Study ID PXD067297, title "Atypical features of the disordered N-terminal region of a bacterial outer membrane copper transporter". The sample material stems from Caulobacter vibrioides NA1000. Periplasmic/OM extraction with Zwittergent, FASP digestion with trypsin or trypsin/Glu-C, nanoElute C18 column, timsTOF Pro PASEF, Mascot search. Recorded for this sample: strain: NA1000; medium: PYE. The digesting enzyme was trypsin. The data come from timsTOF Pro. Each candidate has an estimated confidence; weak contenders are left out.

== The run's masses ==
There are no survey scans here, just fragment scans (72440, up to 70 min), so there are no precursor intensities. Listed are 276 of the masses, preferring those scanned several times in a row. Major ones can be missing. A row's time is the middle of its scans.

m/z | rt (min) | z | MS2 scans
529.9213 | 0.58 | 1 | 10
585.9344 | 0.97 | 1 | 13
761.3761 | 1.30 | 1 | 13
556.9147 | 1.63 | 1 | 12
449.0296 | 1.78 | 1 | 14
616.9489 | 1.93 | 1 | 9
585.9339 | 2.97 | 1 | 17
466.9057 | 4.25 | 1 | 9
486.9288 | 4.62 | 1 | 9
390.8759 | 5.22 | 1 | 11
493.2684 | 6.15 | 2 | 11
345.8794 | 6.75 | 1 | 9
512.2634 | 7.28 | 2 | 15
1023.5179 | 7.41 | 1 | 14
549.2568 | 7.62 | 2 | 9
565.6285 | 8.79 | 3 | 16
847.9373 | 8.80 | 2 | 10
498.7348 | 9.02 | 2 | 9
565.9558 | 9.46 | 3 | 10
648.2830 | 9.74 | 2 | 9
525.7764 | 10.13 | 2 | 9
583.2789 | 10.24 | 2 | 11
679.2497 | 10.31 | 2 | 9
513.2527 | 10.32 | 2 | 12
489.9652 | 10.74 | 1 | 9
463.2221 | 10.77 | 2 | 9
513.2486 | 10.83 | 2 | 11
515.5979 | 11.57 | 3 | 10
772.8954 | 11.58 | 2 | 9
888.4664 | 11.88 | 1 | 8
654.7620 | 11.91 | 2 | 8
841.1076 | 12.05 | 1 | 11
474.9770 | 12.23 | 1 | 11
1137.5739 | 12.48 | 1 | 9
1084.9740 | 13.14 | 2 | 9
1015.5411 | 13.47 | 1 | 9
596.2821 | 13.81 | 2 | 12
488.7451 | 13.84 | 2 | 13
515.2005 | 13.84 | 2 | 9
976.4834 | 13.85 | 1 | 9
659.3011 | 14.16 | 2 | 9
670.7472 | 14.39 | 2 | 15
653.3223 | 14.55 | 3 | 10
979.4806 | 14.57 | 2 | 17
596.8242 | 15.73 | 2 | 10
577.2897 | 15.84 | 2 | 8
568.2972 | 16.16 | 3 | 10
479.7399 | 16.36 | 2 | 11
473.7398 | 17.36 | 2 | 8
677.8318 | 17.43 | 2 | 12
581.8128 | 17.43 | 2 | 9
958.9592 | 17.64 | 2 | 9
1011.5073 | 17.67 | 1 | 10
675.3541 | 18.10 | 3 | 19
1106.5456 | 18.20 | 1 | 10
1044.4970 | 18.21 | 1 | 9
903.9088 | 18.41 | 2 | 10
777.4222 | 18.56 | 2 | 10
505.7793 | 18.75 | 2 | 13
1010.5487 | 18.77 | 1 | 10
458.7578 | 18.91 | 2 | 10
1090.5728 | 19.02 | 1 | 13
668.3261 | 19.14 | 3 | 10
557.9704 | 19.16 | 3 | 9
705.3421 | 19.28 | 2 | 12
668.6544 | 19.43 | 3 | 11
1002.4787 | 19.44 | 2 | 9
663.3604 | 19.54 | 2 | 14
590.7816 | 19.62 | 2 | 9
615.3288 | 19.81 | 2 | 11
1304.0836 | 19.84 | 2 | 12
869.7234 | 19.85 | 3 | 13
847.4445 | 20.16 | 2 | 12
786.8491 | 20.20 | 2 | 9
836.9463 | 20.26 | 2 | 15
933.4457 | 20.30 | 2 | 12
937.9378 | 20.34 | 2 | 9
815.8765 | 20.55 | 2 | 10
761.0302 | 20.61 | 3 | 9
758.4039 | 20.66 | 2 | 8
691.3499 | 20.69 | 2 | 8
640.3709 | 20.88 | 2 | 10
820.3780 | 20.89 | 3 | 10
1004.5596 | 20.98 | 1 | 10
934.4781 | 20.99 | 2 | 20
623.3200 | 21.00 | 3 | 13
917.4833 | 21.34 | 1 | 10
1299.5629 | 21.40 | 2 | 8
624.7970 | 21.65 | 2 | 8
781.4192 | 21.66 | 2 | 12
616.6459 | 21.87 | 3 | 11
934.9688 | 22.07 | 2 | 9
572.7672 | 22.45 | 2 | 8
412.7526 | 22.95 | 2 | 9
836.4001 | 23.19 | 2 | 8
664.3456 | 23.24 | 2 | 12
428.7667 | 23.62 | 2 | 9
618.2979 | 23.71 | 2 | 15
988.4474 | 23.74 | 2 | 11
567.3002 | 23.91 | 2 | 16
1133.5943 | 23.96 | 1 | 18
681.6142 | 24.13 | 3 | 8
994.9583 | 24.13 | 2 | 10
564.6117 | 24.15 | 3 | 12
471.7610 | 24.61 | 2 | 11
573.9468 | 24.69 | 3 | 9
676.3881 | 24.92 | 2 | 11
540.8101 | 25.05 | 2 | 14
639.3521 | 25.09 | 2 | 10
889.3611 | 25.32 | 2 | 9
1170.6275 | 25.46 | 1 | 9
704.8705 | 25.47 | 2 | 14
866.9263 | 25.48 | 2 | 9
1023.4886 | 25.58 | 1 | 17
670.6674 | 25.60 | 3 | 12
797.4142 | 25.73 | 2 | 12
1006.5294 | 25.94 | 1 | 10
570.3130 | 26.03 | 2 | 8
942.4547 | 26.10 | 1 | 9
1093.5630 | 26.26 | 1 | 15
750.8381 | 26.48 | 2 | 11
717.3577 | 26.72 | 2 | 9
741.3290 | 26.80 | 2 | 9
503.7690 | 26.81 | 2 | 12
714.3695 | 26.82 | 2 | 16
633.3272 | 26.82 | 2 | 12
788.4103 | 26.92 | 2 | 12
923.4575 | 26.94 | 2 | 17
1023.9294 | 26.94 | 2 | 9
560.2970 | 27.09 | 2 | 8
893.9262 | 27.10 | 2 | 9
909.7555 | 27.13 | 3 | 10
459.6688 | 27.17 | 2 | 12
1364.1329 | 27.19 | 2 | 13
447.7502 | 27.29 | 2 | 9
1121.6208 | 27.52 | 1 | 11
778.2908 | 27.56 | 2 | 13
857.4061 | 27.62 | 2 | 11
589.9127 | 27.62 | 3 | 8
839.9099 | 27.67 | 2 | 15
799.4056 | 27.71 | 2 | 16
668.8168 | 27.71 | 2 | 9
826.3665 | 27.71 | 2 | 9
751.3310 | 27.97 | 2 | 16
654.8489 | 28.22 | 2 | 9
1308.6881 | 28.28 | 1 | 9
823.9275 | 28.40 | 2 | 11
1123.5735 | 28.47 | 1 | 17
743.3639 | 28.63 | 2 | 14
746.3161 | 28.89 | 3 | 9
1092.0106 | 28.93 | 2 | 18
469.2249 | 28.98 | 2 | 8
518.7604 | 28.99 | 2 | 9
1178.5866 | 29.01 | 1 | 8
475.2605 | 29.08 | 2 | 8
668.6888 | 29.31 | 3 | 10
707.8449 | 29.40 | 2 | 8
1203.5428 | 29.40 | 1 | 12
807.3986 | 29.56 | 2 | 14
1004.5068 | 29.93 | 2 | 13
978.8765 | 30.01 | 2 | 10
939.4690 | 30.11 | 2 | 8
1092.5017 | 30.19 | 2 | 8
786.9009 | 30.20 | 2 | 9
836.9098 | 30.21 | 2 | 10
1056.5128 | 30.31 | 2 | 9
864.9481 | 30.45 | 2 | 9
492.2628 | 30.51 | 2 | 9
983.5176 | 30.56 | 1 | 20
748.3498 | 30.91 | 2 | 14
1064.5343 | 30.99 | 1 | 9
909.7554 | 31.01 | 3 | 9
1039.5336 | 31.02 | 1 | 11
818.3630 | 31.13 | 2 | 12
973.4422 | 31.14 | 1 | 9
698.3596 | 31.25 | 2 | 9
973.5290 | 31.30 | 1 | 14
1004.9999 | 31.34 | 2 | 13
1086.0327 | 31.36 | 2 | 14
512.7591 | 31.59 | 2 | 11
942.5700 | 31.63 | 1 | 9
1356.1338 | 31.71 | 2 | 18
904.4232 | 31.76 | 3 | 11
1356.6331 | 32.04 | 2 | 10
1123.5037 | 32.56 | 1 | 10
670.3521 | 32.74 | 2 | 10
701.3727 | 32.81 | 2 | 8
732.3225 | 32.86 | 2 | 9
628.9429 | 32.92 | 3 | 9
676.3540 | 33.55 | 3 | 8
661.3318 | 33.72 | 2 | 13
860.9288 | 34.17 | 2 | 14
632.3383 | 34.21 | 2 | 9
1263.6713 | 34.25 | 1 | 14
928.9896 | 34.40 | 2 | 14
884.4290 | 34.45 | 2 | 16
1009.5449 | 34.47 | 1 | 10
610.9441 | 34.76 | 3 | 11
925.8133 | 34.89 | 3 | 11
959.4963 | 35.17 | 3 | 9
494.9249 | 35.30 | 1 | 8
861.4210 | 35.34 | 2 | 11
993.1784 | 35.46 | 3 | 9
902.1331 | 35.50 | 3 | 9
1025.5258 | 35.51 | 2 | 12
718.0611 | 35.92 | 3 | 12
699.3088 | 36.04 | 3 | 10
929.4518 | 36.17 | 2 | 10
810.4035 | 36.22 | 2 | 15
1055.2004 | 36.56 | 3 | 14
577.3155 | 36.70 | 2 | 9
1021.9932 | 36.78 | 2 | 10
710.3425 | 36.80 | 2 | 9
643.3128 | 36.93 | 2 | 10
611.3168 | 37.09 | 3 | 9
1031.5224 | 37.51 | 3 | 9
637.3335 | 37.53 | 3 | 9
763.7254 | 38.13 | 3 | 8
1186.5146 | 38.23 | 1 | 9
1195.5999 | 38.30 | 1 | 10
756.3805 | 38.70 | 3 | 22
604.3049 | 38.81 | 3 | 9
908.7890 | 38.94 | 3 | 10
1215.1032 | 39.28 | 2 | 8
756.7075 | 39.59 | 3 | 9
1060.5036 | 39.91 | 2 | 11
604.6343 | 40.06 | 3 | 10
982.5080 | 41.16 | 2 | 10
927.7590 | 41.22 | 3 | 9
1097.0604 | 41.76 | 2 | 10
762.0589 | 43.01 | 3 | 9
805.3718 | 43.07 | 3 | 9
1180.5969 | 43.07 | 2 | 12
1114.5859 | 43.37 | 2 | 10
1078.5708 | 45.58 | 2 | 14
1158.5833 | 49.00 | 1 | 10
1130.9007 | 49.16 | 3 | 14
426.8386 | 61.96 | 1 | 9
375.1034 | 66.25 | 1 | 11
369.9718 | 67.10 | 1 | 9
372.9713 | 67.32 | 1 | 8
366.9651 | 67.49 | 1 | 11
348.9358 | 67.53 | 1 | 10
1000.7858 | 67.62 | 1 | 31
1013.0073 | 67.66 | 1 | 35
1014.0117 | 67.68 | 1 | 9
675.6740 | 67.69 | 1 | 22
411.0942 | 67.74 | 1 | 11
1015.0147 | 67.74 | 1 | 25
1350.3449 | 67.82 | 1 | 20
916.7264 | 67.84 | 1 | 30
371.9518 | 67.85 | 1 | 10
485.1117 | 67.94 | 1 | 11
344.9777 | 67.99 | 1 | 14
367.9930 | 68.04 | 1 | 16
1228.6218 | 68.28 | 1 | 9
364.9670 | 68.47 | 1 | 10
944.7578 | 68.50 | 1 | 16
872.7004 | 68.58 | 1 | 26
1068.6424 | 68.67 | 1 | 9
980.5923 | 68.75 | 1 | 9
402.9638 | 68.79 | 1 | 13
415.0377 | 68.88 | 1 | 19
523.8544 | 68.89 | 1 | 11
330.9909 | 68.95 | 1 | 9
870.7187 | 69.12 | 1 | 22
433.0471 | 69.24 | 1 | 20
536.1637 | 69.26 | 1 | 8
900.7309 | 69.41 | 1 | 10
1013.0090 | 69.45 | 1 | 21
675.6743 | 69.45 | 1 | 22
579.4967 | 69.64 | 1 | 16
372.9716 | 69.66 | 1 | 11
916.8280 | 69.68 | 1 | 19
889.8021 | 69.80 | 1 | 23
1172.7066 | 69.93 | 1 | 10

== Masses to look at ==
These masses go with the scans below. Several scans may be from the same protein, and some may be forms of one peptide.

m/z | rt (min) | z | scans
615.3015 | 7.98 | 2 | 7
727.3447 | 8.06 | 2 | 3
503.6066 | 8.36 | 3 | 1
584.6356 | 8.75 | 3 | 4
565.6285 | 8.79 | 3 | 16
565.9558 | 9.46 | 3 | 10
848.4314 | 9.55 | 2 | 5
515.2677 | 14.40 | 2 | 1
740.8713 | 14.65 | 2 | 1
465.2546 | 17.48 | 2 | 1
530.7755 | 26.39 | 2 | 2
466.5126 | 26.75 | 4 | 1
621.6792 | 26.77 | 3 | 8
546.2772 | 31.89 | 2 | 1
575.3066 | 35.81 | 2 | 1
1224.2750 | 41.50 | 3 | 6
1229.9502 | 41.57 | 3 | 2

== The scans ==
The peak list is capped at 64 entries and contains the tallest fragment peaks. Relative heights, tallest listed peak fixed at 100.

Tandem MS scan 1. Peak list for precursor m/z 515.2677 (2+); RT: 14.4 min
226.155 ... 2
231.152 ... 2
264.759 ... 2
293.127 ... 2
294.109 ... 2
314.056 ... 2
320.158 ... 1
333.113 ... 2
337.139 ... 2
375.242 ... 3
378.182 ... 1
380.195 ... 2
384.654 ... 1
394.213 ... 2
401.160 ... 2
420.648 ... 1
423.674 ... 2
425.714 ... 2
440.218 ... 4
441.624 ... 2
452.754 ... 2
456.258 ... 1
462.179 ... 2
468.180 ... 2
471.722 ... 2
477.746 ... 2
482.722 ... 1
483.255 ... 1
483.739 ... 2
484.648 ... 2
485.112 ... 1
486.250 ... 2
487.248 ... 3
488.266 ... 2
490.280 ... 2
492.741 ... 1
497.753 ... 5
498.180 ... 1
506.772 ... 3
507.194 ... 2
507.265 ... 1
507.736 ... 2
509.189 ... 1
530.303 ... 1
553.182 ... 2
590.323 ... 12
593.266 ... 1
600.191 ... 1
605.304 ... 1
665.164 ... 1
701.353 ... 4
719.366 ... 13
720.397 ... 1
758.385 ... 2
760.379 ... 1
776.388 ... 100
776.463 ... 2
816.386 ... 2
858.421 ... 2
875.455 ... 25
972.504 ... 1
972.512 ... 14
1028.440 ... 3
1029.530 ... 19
Peak assignments:
590.323,y5
719.366,y6 +E
776.388,y7 +G
875.455,y8 +V
972.512,y9 +P
440.218,b5
701.353,y6-H2O
758.385,y7-H2O
858.421,y8-NH3
477.746,y9-H2O++
226.155,a3
1029.530,precursor
Peptide: GPVGETNSLR
Chance of being right: 99%

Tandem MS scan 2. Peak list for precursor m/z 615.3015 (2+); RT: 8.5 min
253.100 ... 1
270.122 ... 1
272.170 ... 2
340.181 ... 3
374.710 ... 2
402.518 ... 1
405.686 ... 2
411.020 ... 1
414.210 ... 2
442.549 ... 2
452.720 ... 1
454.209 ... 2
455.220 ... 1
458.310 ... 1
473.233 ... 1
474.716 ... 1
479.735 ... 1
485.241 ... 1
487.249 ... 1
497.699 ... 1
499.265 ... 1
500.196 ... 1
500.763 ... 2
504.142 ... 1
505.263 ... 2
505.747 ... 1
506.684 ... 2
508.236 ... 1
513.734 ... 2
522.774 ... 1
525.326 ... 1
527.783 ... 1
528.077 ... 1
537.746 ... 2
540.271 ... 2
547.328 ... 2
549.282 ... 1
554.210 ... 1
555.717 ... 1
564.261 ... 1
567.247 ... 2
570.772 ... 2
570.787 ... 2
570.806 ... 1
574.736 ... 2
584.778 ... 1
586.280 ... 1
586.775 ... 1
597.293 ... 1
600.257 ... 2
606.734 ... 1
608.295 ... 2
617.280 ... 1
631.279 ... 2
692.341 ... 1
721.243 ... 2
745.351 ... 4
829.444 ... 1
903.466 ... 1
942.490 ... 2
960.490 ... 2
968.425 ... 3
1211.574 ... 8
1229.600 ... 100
Peak assignments:
270.122,y2 +HN
454.209,y4 +PS
745.351,y7 +PPP
485.241,b5
340.181,b7++ +PP
960.490,b10 +PPS
549.282,b11++ +H
631.279,y6-NH3
570.787,y11-H2O++
942.490,b10-H2O
540.271,b11-H2O++
1229.600,precursor
Peptide: ADAARPPPPSHN
Chance of being right: 35%

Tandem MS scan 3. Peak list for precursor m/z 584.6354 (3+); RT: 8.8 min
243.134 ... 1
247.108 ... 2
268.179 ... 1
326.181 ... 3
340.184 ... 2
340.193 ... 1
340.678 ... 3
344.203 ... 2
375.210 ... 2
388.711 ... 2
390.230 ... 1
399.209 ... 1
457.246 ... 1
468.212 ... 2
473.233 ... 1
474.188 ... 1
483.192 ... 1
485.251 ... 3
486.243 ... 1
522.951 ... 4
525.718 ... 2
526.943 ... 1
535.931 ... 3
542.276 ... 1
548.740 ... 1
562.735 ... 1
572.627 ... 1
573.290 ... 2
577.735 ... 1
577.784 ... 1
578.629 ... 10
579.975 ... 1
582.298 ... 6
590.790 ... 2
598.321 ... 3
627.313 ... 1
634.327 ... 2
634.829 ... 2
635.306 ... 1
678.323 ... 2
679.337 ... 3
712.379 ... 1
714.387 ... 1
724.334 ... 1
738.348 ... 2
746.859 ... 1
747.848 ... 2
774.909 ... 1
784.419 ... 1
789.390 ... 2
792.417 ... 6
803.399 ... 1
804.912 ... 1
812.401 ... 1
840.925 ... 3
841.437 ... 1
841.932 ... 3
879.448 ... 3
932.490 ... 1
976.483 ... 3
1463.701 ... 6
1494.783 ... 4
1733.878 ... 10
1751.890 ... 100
Peak assignments:
598.321,y5
792.417,y6 +H[Carbamidomethyl]
879.448,y7 +S
976.483,y8 +P
634.327,y11++ +PPP
712.379,y12++ +R
1494.783,y13 +A
840.925,y15++ +DA
485.251,b5
582.298,b6 +P
340.184,b7++ +P
388.711,b8++ +P
577.784,b11++ +PSH[Carbamidomethyl]
678.323,b13++ +NS
746.859,b14++ +H
803.399,b15++ +L
774.909,y14-NH3++
468.212,b5-NH3
738.348,b14-NH3++
578.629,precursor-H2O+++
1751.890,precursor
483.192,internal SH[Carbamidomethyl]NS
634.829,y11++ 13C
Peptide: ADAARPPPPSH[Carbamidomethyl]NSHLK
Chance of being right: 90%

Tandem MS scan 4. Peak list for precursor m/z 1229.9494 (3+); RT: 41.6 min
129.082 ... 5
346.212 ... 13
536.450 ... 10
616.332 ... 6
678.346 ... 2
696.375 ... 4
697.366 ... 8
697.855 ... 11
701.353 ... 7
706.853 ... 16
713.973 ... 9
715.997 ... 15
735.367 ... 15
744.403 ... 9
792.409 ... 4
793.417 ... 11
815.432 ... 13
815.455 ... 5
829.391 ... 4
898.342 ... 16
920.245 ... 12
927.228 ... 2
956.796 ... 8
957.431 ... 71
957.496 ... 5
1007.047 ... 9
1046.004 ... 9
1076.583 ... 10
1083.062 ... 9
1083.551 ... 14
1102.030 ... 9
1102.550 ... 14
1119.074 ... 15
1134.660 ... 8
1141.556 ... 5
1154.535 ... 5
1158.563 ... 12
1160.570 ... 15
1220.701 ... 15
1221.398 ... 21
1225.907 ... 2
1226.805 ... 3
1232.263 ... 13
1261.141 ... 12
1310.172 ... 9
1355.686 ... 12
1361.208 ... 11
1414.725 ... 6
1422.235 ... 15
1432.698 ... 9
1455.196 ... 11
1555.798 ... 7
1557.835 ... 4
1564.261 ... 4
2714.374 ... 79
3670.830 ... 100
Peak assignments:
346.212,y3 +QAK
616.332,y6 +AQA
744.403,y7 +Q
815.432,y8 +A
1355.686,y14
678.346,y14++
706.853,y15++ +G
735.367,y16++ +G
2714.374,y29
1141.556,y12-H2O
697.855,y15-H2O++
Peptide: SSSPPELM[Oxidation]GAPPPSTAPAQDGLLGGPVADASAQAQAQAK picked at isotope +1
Chance of being right: 30%
Next best: SSSPPELMGAP[Oxidation]PPSTAPAQDGLLGGPVADASAQAQAQAK picked at isotope +1 (5%); SSSPPELMGAPP[Oxidation]PSTAPAQDGLLGGPVADASAQAQAQAK picked at isotope +1 (5%); SSSPPELMGAPPP[Oxidation]STAPAQDGLLGGPVADASAQAQAQAK picked at isotope +1 (5%)
The doubt is over which residue is modified.

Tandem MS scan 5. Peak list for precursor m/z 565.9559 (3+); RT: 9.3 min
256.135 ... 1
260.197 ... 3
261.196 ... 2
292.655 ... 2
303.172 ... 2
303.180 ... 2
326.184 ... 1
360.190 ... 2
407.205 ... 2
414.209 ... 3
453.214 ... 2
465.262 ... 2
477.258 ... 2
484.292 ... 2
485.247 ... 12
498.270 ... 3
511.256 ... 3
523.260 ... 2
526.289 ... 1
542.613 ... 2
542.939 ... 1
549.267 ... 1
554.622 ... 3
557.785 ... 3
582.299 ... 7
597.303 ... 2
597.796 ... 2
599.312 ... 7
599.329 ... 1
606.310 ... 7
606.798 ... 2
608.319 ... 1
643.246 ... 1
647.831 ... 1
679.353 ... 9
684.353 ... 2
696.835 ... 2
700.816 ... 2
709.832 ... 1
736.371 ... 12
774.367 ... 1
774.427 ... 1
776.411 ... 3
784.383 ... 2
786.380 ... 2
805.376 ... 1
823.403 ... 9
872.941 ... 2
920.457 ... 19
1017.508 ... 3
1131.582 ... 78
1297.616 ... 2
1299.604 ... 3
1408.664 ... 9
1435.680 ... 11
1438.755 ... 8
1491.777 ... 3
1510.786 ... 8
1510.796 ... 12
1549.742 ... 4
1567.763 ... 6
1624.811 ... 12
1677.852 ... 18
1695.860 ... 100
Against scan 3, this peptide measures about 56.04 Da lighter. Shared peaks include that scan's b5 and b6. Moved by the same mass, divided by the ion's charge: that scan's y6 to 736.371, y7 to 823.403, y8 to 920.457, y11++ to 606.310, y12++ to 684.353.
Peak assignments:
260.197,y2 +LK
484.292,y4 +SH
599.312,y5 +N[Deamidated]
736.371,y6 +H
823.403,y7 +S
920.457,y8 +P
1017.508,y9 +P
557.785,y10++ +P
606.310,y11++ +P
684.353,y12++ +R
1438.755,y13 +A
1624.811,y15 +DA
485.247,b5
582.299,b6 +P
679.353,b7 +P
776.411,b8 +P
606.798,b12++
1299.604,b13 +S
1549.742,b15 +HL
597.303,y11-H2O++
1491.777,y14-H2O
709.832,b14-H2O++
1695.860,precursor
414.209,internal DAAR
Peptide: ADAARPPPPSHN[Deamidated]SHLK
Chance of being right: 99%

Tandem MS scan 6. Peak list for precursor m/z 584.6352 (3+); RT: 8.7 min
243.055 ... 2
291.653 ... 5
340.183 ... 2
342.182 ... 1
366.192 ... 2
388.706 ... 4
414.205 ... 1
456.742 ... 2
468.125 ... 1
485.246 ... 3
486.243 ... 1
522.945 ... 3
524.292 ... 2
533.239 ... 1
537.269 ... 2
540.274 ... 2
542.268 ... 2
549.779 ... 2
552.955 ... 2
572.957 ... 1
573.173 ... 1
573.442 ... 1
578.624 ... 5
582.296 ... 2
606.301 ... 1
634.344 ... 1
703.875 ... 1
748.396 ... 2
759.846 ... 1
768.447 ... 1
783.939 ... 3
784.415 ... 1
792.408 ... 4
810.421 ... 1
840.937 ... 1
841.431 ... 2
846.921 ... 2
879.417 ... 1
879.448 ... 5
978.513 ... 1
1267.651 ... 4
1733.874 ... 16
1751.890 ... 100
Peak assignments:
792.408,y6
879.448,y7 +S
537.269,y9++ +PP
1267.651,y11 +PP
840.937,y15++
485.246,b5
582.296,b6 +P
291.653,b6++
340.183,b7++ +P
388.706,b8++ +P
606.301,b12++
524.292,y4-NH3
703.875,y12-NH3++
540.274,b11-H2O++
578.624,precursor-H2O+++
1751.890,precursor
841.431,y15++ 13C
Peptide: ADAARPPPPSHNSH[Carbamidomethyl]LK
Chance of being right: 40%
Next best: ADAARPPPPSHNSHLK[Carbamidomethyl] (20%); ADAARPPPPSH[Carbamidomethyl]NSHLK (5%)
The doubt is over which residue is modified.

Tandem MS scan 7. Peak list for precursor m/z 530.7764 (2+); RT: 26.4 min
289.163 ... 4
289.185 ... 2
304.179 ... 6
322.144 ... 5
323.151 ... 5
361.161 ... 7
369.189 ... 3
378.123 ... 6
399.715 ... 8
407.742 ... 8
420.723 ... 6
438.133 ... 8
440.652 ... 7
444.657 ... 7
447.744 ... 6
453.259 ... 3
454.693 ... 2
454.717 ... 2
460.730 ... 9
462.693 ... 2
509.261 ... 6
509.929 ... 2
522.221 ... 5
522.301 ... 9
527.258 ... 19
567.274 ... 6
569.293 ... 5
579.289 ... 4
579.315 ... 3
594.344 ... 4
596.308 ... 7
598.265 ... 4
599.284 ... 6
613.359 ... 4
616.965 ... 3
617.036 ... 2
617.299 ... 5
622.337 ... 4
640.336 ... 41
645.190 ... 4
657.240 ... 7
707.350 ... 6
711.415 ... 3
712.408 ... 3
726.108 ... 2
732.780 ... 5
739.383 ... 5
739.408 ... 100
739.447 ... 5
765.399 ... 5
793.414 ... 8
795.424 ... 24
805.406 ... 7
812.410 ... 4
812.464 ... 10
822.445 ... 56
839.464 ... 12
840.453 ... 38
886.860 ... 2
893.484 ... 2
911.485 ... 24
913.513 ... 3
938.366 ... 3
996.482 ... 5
Peak assignments:
322.144,y3 +TAM
369.189,b3 +RPD
527.258,b5 +GT
640.336,b6 +L
739.408,b7 +V
840.453,b8 +T
911.485,b9 +A
622.337,b6-H2O
822.445,b8-H2O
893.484,b9-H2O
447.744,b9-NH3++
711.415,a7
812.464,a8
Peptide: RPDGTLVTAM
Chance of being right: 99%

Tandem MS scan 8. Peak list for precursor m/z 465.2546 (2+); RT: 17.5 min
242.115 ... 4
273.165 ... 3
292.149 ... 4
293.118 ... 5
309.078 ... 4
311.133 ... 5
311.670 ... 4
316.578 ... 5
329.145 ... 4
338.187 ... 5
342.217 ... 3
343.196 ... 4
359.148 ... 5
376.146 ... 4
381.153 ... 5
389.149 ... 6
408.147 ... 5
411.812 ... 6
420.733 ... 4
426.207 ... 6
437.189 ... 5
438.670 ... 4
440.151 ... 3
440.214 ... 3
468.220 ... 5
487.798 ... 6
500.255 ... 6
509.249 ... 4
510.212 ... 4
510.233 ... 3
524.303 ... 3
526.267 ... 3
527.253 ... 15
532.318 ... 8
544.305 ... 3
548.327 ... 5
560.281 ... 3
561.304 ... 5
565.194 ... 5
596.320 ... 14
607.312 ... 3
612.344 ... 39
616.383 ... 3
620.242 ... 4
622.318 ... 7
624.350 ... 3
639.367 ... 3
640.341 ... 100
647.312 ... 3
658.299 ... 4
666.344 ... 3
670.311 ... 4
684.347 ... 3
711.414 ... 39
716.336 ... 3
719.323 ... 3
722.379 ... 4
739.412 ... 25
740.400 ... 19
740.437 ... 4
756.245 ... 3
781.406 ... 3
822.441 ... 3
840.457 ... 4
Against scan 7, the neutral mass is about 131.04 Da lighter. Recurring here: scan 7's b5, b6, b7 and b8.
Peak assignments:
426.207,b4
527.253,b5 +T
640.341,b6 +L
739.412,b7 +V
840.457,b8 +T
420.733,b8++
509.249,b5-H2O
510.233,b5-NH3
311.670,b6-H2O++
722.379,b7-NH3
822.441,b8-H2O
612.344,a6
711.414,a7
Peptide: RPDGTLVTA
Chance of being right: 95%

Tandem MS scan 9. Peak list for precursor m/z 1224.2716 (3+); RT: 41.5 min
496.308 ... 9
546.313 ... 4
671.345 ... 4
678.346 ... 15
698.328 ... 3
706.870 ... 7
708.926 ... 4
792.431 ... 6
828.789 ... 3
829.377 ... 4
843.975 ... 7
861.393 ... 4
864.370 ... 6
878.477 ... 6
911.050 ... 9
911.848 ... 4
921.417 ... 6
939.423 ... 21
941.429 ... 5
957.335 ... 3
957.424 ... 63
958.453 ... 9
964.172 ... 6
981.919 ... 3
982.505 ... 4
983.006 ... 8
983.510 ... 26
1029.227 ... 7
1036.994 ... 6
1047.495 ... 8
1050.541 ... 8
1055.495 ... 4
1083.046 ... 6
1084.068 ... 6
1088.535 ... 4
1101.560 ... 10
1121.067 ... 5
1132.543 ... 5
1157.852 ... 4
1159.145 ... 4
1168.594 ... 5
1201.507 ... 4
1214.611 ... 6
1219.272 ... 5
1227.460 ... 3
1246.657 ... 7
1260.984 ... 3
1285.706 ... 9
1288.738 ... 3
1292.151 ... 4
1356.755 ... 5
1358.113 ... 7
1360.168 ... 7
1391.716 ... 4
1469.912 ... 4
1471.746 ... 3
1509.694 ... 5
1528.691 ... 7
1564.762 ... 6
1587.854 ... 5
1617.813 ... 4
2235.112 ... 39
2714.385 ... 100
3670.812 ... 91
Peak assignments:
1088.535,y11
678.346,y14++ +PVA
706.870,y15++ +G
2235.112,y24
1168.594,y25++ +T
2714.385,y29
698.328,b7
829.377,b8 +M
957.424,b10 +GA
939.423,b10-H2O
3670.812,precursor
Peptide: SSSPPELMGAPPPSTAPAQDGLLGGPVADASAQAQAQAK
Chance of being right: 60%

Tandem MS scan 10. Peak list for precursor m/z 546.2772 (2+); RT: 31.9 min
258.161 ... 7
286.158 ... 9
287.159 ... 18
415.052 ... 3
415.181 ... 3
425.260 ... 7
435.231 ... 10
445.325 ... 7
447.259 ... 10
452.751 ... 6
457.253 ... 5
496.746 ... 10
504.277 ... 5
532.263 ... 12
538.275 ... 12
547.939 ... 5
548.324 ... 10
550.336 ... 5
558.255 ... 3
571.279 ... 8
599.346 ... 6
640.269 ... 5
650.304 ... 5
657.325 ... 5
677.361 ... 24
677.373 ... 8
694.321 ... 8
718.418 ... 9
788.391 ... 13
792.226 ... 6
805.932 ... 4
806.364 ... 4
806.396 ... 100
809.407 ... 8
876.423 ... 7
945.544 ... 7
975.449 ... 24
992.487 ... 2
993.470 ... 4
Peak assignments:
435.231,y3 +YPR
548.324,y4 +L
677.361,y5 +E
806.396,y6 +E
992.487,y7 +W
496.746,y7++
286.158,b2 +VW
657.325,b5 +EEL
788.391,y6-H2O
975.449,y7-NH3
258.161,a2
558.255,internal WEEL
Peptide: VWEELYPR
Chance of being right: 99%

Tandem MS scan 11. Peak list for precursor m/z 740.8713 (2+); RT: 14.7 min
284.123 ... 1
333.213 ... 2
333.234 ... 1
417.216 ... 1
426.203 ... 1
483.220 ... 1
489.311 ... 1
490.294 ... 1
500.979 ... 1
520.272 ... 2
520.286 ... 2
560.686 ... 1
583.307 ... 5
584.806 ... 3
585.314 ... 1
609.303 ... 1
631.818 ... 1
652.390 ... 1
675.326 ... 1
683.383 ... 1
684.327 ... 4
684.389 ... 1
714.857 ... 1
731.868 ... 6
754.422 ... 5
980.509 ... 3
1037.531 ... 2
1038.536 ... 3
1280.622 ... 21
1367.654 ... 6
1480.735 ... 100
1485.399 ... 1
Peak assignments:
333.213,y3 +SVK
489.311,y5 +GV
683.383,y7 +GH
754.422,y8 +A
980.509,y10 +PE
1037.531,y11 +G
583.307,y13++ +GA
1280.622,y14 +N[Deamidated]
1367.654,y15 +S
684.327,y15++
631.818,y14-H2O++
675.326,y15-H2O++
426.203,b5-H2O
483.220,b6-H2O
731.868,precursor-H2O++
1480.735,precursor
284.123,internal GPE
1038.536,y11 13C
Peptide: LSN[Deamidated]GAGPEAGHGVSVK
Chance of being right: 98%

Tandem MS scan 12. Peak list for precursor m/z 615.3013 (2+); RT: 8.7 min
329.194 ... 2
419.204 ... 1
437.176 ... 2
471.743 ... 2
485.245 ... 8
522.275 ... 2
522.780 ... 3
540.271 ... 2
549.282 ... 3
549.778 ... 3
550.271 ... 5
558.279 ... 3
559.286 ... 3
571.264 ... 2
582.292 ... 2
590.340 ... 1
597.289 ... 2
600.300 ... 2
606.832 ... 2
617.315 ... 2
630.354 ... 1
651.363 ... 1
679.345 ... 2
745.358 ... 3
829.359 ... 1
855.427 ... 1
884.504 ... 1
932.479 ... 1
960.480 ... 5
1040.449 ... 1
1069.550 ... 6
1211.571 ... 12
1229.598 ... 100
Relative to scan 5, the neutral mass is about 466.26 Da lighter. Shared peaks include scan 5's b5, b6 and b7.
Peak assignments:
745.358,y7
522.275,y10++ +AAR
485.245,b5
582.292,b6 +P
679.345,b7 +P
960.480,b10 +PPS
549.282,b11++ +H
437.176,y4-NH3
571.264,y11-NH3++
855.427,b9-H2O
471.743,b10-H2O++
540.271,b11-H2O++
1229.598,precursor
Peptide: ADAARPPPPSHN
Chance of being right: 99%

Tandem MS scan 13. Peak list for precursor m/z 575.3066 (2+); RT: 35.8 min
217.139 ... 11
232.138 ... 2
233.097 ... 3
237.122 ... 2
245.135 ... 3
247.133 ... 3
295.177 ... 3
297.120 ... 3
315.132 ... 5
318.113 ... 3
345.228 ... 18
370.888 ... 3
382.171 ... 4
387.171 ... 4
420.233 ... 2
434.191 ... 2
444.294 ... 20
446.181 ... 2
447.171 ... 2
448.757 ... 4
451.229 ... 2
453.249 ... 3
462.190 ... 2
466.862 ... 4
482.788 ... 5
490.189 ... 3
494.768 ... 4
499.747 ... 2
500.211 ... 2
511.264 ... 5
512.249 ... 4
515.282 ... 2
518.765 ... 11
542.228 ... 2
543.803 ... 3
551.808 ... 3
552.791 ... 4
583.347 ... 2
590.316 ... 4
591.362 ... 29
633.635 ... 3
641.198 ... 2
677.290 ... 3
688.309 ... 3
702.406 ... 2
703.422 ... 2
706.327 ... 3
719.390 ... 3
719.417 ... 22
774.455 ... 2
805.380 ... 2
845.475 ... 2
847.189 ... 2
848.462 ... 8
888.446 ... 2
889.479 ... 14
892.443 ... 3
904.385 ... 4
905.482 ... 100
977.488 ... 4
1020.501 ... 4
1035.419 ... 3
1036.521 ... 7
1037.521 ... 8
Peak assignments:
232.138,y2 +GR
345.228,y3 +L
444.294,y4 +V
591.362,y5 +F
719.417,y6 +Q
848.462,y7 +E
905.482,y8 +G
453.249,y8++
1036.521,y9 +M
518.765,y9++
245.135,b2 +IM
706.327,b6
805.380,b7 +V
702.406,y6-NH3
888.446,y8-NH3
542.228,b5-NH3
688.309,b6-H2O
217.139,a2
297.120,internal GEQ-H2O
315.132,internal GEQ
318.113,internal MGE
1037.521,y9 13C
Peptide: IMGEQFVLGR
Chance of being right: 99%

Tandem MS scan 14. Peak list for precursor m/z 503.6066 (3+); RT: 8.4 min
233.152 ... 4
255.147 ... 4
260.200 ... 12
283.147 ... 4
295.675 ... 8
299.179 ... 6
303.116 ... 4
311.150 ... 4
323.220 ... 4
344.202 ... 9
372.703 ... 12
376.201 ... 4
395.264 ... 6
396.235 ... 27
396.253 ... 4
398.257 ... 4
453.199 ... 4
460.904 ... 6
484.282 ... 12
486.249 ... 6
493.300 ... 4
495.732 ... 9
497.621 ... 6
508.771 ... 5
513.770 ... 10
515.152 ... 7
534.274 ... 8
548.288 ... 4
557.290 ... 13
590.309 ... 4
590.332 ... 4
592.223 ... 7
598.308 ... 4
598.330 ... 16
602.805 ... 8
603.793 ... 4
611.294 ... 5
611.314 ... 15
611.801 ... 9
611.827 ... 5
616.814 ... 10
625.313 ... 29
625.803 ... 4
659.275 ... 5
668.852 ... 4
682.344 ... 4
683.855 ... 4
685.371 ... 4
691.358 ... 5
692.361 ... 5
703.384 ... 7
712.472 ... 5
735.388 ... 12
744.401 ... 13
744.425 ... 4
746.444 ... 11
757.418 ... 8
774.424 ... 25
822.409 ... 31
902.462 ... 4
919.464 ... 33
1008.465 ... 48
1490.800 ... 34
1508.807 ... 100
Peak assignments:
260.200,y2 +LK
484.282,y4 +SH
598.330,y5 +N
735.388,y6 +H
822.409,y7 +S
919.464,y8 +P
508.771,y9++ +P
557.290,y10++ +P
299.179,b3 +AAR
396.235,b4 +P
590.332,b6 +PP
295.675,b6++
344.202,b7++ +P
774.424,b8 +S
625.313,b12++
902.462,y8-NH3
548.288,y10-H2O++
1508.807,precursor
Peptide: AARPPPPSHNSHLK
Chance of being right: 99%

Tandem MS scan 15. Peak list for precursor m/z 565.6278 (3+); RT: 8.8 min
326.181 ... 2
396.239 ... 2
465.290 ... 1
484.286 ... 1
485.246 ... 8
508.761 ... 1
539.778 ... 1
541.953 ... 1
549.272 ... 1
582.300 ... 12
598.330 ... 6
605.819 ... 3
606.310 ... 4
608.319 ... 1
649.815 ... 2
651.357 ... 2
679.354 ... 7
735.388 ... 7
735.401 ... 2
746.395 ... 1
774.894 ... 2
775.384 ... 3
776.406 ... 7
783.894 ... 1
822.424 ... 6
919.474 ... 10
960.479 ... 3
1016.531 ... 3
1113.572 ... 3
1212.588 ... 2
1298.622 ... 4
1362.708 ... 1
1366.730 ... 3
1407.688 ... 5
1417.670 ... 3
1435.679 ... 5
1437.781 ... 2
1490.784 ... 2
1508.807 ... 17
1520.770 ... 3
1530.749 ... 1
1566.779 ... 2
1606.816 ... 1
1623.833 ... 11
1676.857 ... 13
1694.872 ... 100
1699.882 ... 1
Compared with scan 3, this peptide measures about 57.02 Da lighter. Shared peaks include that scan's b5, b6 and y5. Shifted by that mass, divided by the ion's charge: scan 3's b11++ to 549.272, b13++ to 649.815, b15++ to 774.894, y6 to 735.388, y7 to 822.424.
Peak assignments:
484.286,y4
598.330,y5 +N
735.388,y6 +H
822.424,y7 +S
919.474,y8 +P
1016.531,y9 +P
508.761,y9++
1113.572,y10 +P
605.819,y11++ +P
1366.730,y12 +R
1437.781,y13 +A
1508.807,y14 +A
1623.833,y15 +D
541.953,y15+++
485.246,b5
582.300,b6 +P
679.354,b7 +P
776.406,b8 +P
960.479,b10 +PS
549.272,b11++ +H
1298.622,b13 +NS
649.815,b13++
1435.679,b14 +H
774.894,b15++ +L
1490.784,y14-H2O
746.395,y14-NH3++
1606.816,y15-NH3
1417.670,b14-H2O
1530.749,b15-H2O
651.357,a7
1407.688,a14
1694.872,precursor
Peptide: ADAARPPPPSHNSHLK
Chance of being right: 99%

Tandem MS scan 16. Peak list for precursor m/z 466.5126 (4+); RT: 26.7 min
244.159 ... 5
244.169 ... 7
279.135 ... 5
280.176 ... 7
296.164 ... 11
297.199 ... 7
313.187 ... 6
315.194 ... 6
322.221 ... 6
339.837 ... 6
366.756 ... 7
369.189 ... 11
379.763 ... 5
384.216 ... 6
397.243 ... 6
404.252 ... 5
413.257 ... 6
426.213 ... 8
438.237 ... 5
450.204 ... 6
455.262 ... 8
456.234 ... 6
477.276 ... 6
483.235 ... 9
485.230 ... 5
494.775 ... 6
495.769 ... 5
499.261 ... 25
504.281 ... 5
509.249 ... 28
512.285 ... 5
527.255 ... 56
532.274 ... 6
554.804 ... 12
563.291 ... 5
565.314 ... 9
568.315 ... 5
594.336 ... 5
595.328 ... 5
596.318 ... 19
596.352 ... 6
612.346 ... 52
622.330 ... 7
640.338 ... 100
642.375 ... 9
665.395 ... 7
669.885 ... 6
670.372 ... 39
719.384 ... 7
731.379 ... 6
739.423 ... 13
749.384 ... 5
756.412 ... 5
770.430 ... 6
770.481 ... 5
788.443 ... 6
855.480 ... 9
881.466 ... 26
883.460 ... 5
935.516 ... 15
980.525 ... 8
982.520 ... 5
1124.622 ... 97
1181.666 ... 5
Against scan 7, this peptide measures about 802.48 Da heavier. The peaks in common include scan 7's b3, b5, b6 and b7. Moved by the same mass: scan 7's y3 to 1124.622 (y10 here).
Peak assignments:
244.169,y2 +PK
455.262,y4 +PN
665.395,y6 +PI
512.285,y9++ +AMR
1124.622,y10 +T
612.346,y11++ +V
369.189,b3 +RPD
426.213,b4 +G
527.255,b5 +T
640.338,b6 +L
739.423,b7 +V
438.237,y4-NH3
935.516,y8-NH3
509.249,b5-H2O
622.330,b6-H2O
499.261,a5
456.234,internal AMRP
Peptide: RPDGTLVTAMRPIPNPK
Chance of being right: 99%

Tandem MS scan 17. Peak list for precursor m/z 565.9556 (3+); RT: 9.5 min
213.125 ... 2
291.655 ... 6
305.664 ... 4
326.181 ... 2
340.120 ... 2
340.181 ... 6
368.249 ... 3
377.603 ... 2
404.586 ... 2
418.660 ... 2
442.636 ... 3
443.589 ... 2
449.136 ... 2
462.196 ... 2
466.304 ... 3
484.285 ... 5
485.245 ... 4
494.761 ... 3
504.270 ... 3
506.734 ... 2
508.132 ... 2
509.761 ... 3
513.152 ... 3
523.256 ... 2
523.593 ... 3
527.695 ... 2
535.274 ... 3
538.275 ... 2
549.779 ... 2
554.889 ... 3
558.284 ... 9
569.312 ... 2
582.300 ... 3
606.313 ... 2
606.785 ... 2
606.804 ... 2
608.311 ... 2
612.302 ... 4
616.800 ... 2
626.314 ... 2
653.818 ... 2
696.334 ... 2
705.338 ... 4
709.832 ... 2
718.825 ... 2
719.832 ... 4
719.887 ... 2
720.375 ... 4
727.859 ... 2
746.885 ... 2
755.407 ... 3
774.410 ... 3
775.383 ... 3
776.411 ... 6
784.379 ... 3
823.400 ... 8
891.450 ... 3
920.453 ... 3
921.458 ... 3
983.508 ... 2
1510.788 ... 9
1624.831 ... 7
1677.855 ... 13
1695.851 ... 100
The same precursor as scan 5 and at about the same time. The peaks in common include that scan's b6, b8, b12++, y4, y7, y8, y11++ and y15.
Peak assignments:
484.285,y4
823.400,y7 +SHN[Deamidated]
920.453,y8 +P
606.313,y11++ +PPP
719.887,y13++ +AR
755.407,y14++ +A
1624.831,y15 +D
485.245,b5
582.300,b6 +P
291.655,b6++
340.181,b7++ +P
776.411,b8 +P
606.785,b12++
718.825,b14++ +SH
775.383,b15++ +L
746.885,y14-NH3++
709.832,b14-H2O++
1695.851,precursor
921.458,y8 13C
Peptide: ADAARPPPPSHN[Deamidated]SHLK
Chance of being right: 95%

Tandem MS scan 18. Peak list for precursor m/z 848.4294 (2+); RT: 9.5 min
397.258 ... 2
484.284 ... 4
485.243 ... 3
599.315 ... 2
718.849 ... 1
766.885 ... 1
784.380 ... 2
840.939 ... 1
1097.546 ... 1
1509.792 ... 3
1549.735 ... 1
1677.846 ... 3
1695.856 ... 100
The same neutral mass as scan 5, in a different charge state and at about the same time. Recurring here: that scan's b5, b15, y4 and y5.
Peak assignments:
397.258,y3 +HLK
484.284,y4 +S
599.315,y5 +N[Deamidated]
1509.792,y14
485.243,b5
1097.546,b11
718.849,b14++ +N[Deamidated]SH
1549.735,b15 +L
1695.856,precursor
Peptide: ADAARPPPPSHN[Deamidated]SHLK
Chance of being right: 90%

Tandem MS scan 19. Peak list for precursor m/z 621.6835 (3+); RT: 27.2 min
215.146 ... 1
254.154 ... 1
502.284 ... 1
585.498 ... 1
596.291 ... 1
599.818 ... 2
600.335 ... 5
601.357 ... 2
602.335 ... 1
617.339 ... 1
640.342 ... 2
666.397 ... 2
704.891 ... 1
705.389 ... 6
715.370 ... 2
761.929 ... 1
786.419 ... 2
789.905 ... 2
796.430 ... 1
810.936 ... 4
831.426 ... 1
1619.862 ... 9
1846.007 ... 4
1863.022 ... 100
Peak assignments:
640.342,b6
599.818,b11++
704.891,b13++ +PI
1619.862,b15 +PN
796.430,y15-H2O++
1863.022,precursor
Peptide: RPDGTLVTAMRPIPNPK
Chance of being right: 90%

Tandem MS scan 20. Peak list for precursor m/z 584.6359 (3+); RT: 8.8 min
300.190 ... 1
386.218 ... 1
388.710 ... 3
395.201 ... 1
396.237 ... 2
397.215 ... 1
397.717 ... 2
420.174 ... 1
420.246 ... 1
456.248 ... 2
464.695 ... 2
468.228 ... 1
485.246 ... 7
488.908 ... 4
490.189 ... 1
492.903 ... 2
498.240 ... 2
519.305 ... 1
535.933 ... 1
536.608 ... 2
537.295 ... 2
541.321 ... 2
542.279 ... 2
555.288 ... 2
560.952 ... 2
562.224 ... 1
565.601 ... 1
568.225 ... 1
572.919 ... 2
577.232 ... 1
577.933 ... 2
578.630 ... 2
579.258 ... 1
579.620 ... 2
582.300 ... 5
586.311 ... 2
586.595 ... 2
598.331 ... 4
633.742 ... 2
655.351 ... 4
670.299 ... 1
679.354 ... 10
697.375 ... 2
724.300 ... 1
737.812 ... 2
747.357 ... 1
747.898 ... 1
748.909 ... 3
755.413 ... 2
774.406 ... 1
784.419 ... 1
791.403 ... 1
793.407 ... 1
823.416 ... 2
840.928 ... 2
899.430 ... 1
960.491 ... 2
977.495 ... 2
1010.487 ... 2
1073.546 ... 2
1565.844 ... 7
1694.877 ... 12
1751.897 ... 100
Peak assignments:
655.351,y5
1073.546,y9
747.898,y13++
1565.844,y14 +A
840.928,y15++ +D
485.246,b5
582.300,b6 +P
679.354,b7 +P
388.710,b8++ +P
960.491,b10 +PS
774.406,y6-H2O
468.228,b5-NH3
578.630,precursor-H2O+++
1751.897,precursor
Peptide: ADAARPPPPSHNSH[Carbamidomethyl]LK
Chance of being right: 30%
Next best: ADAARPPPPSH[Carbamidomethyl]NSHLK (20%); ADAARPPPPSHNSHLK[Carbamidomethyl] (20%)
The doubt is over which residue is modified.

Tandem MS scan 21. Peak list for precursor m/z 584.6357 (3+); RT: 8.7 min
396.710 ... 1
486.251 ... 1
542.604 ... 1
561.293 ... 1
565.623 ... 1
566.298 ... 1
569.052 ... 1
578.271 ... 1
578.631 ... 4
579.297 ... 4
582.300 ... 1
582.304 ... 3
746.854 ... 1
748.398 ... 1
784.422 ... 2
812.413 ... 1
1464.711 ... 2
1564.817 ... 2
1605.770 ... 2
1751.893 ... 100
Peak assignments:
396.710,y6++
582.300,b6
746.854,b14++
1605.770,b15 +L
578.631,precursor-H2O+++
1751.893,precursor
Peptide: ADAARPPPPSH[Carbamidomethyl]NSHLK
Chance of being right: 20%
Next best: ADAARPPPPSHNSH[Carbamidomethyl]LK (20%)
The doubt is over which residue is modified.

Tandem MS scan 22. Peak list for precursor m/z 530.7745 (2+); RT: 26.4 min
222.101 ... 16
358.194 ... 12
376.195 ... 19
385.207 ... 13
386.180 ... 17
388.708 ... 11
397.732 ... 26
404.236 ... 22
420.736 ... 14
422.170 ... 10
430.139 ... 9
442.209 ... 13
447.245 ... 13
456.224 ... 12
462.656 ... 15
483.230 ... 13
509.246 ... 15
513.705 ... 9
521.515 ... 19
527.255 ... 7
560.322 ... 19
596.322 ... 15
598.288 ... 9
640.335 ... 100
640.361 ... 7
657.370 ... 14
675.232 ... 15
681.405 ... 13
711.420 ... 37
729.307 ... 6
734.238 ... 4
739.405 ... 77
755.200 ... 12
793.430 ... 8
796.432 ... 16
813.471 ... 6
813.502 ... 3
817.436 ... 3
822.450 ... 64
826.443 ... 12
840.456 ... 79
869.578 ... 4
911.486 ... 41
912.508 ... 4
The same precursor as scan 7 and at about the same time. The peaks in common include that scan's b5, b6, b7, b8 and b9.
Peak assignments:
527.255,b5
640.335,b6 +L
739.405,b7 +V
840.456,b8 +T
420.736,b8++
911.486,b9 +A
509.246,b5-H2O
822.450,b8-H2O
447.245,b9-H2O++
Peptide: RPDGTLVTAM
Chance of being right: 98%

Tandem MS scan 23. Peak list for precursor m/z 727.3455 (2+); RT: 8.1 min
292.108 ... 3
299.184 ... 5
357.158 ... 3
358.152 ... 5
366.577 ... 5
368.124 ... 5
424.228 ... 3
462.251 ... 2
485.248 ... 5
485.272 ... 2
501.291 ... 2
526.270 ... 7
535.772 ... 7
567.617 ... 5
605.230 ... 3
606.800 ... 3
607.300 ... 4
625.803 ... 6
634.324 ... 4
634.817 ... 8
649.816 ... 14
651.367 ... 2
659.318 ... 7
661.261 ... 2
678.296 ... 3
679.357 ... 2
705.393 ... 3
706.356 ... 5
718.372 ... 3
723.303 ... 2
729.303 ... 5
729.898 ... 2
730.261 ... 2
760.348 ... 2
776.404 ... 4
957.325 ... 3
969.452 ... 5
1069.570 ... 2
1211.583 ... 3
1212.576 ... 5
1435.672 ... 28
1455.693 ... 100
Relative to scan 12, the neutral mass is about 224.09 Da heavier. Recurring here: that scan's b5 and b7. Shifted by that mass, divided by the ion's charge: scan 12's y7 to 969.452 (y9 here), y10++ to 634.324 (y12++ here).
Peak assignments:
357.158,y3 +NSH
678.296,y6 +PSH
969.452,y9 +PPP
634.324,y12++ +AAR
485.248,b5
679.357,b7 +PP
776.404,b8 +P
1211.583,b12
649.816,b13++ +S
661.261,y6-NH3
625.803,y12-NH3++
Peptide: ADAARPPPPSHNSH
Chance of being right: 99%

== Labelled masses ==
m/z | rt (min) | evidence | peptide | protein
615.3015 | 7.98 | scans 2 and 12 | ADAARPPPPSHN | stpX
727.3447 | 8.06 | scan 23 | ADAARPPPPSHNSH | stpX
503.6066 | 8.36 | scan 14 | AARPPPPSHNSHLK | stpX
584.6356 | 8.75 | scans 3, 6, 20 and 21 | ADAARPPPPSH[Carbamidomethyl]NSHLK | stpX
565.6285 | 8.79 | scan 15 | ADAARPPPPSHNSHLK | stpX
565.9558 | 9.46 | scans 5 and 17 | ADAARPPPPSHN[Deamidated]SHLK | stpX
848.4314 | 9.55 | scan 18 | ADAARPPPPSHN[Deamidated]SHLK | stpX
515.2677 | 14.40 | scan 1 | GPVGETNSLR | putA
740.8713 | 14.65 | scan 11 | LSN[Deamidated]GAGPEAGHGVSVK | putA
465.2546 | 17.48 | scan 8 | RPDGTLVTA | stpX
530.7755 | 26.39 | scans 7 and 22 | RPDGTLVTAM | stpX
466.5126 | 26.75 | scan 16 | RPDGTLVTAMRPIPNPK | stpX
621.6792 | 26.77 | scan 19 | RPDGTLVTAMRPIPNPK | stpX
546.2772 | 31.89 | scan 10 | VWEELYPR | putA
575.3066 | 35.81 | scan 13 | IMGEQFVLGR | putA
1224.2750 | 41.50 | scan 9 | SSSPPELMGAPPPSTAPAQDGLLGGPVADASAQAQAQAK (uncertain) | stpX, if the peptide is right
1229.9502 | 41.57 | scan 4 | SSSPPELM[Oxidation]GAPPPSTAPAQDGLLGGPVADASAQAQAQAK picked at isotope +1 (only a guess) | stpX, if the peptide is right

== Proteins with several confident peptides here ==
- Scans 1, 10, 11 and 13: 4 peptides of Bifunctional protein PutA (putA, A0A0H3C5Q1). These scans cover residues 165-174, 222-237, 253-260 and 665-674 of its 1029 residues.
- Scans 3, 5, 7, 8, 12, 14, 15, 16, 17, 18, 19, 22 and 23: 7 peptides of Stalk-specific protein X (stpX, A0A0H3C927). These scans cover residues 81-96 and 100-116 of its 642 residues. Scans 2, 4, 6, 9, 20 and 21 may belong here too.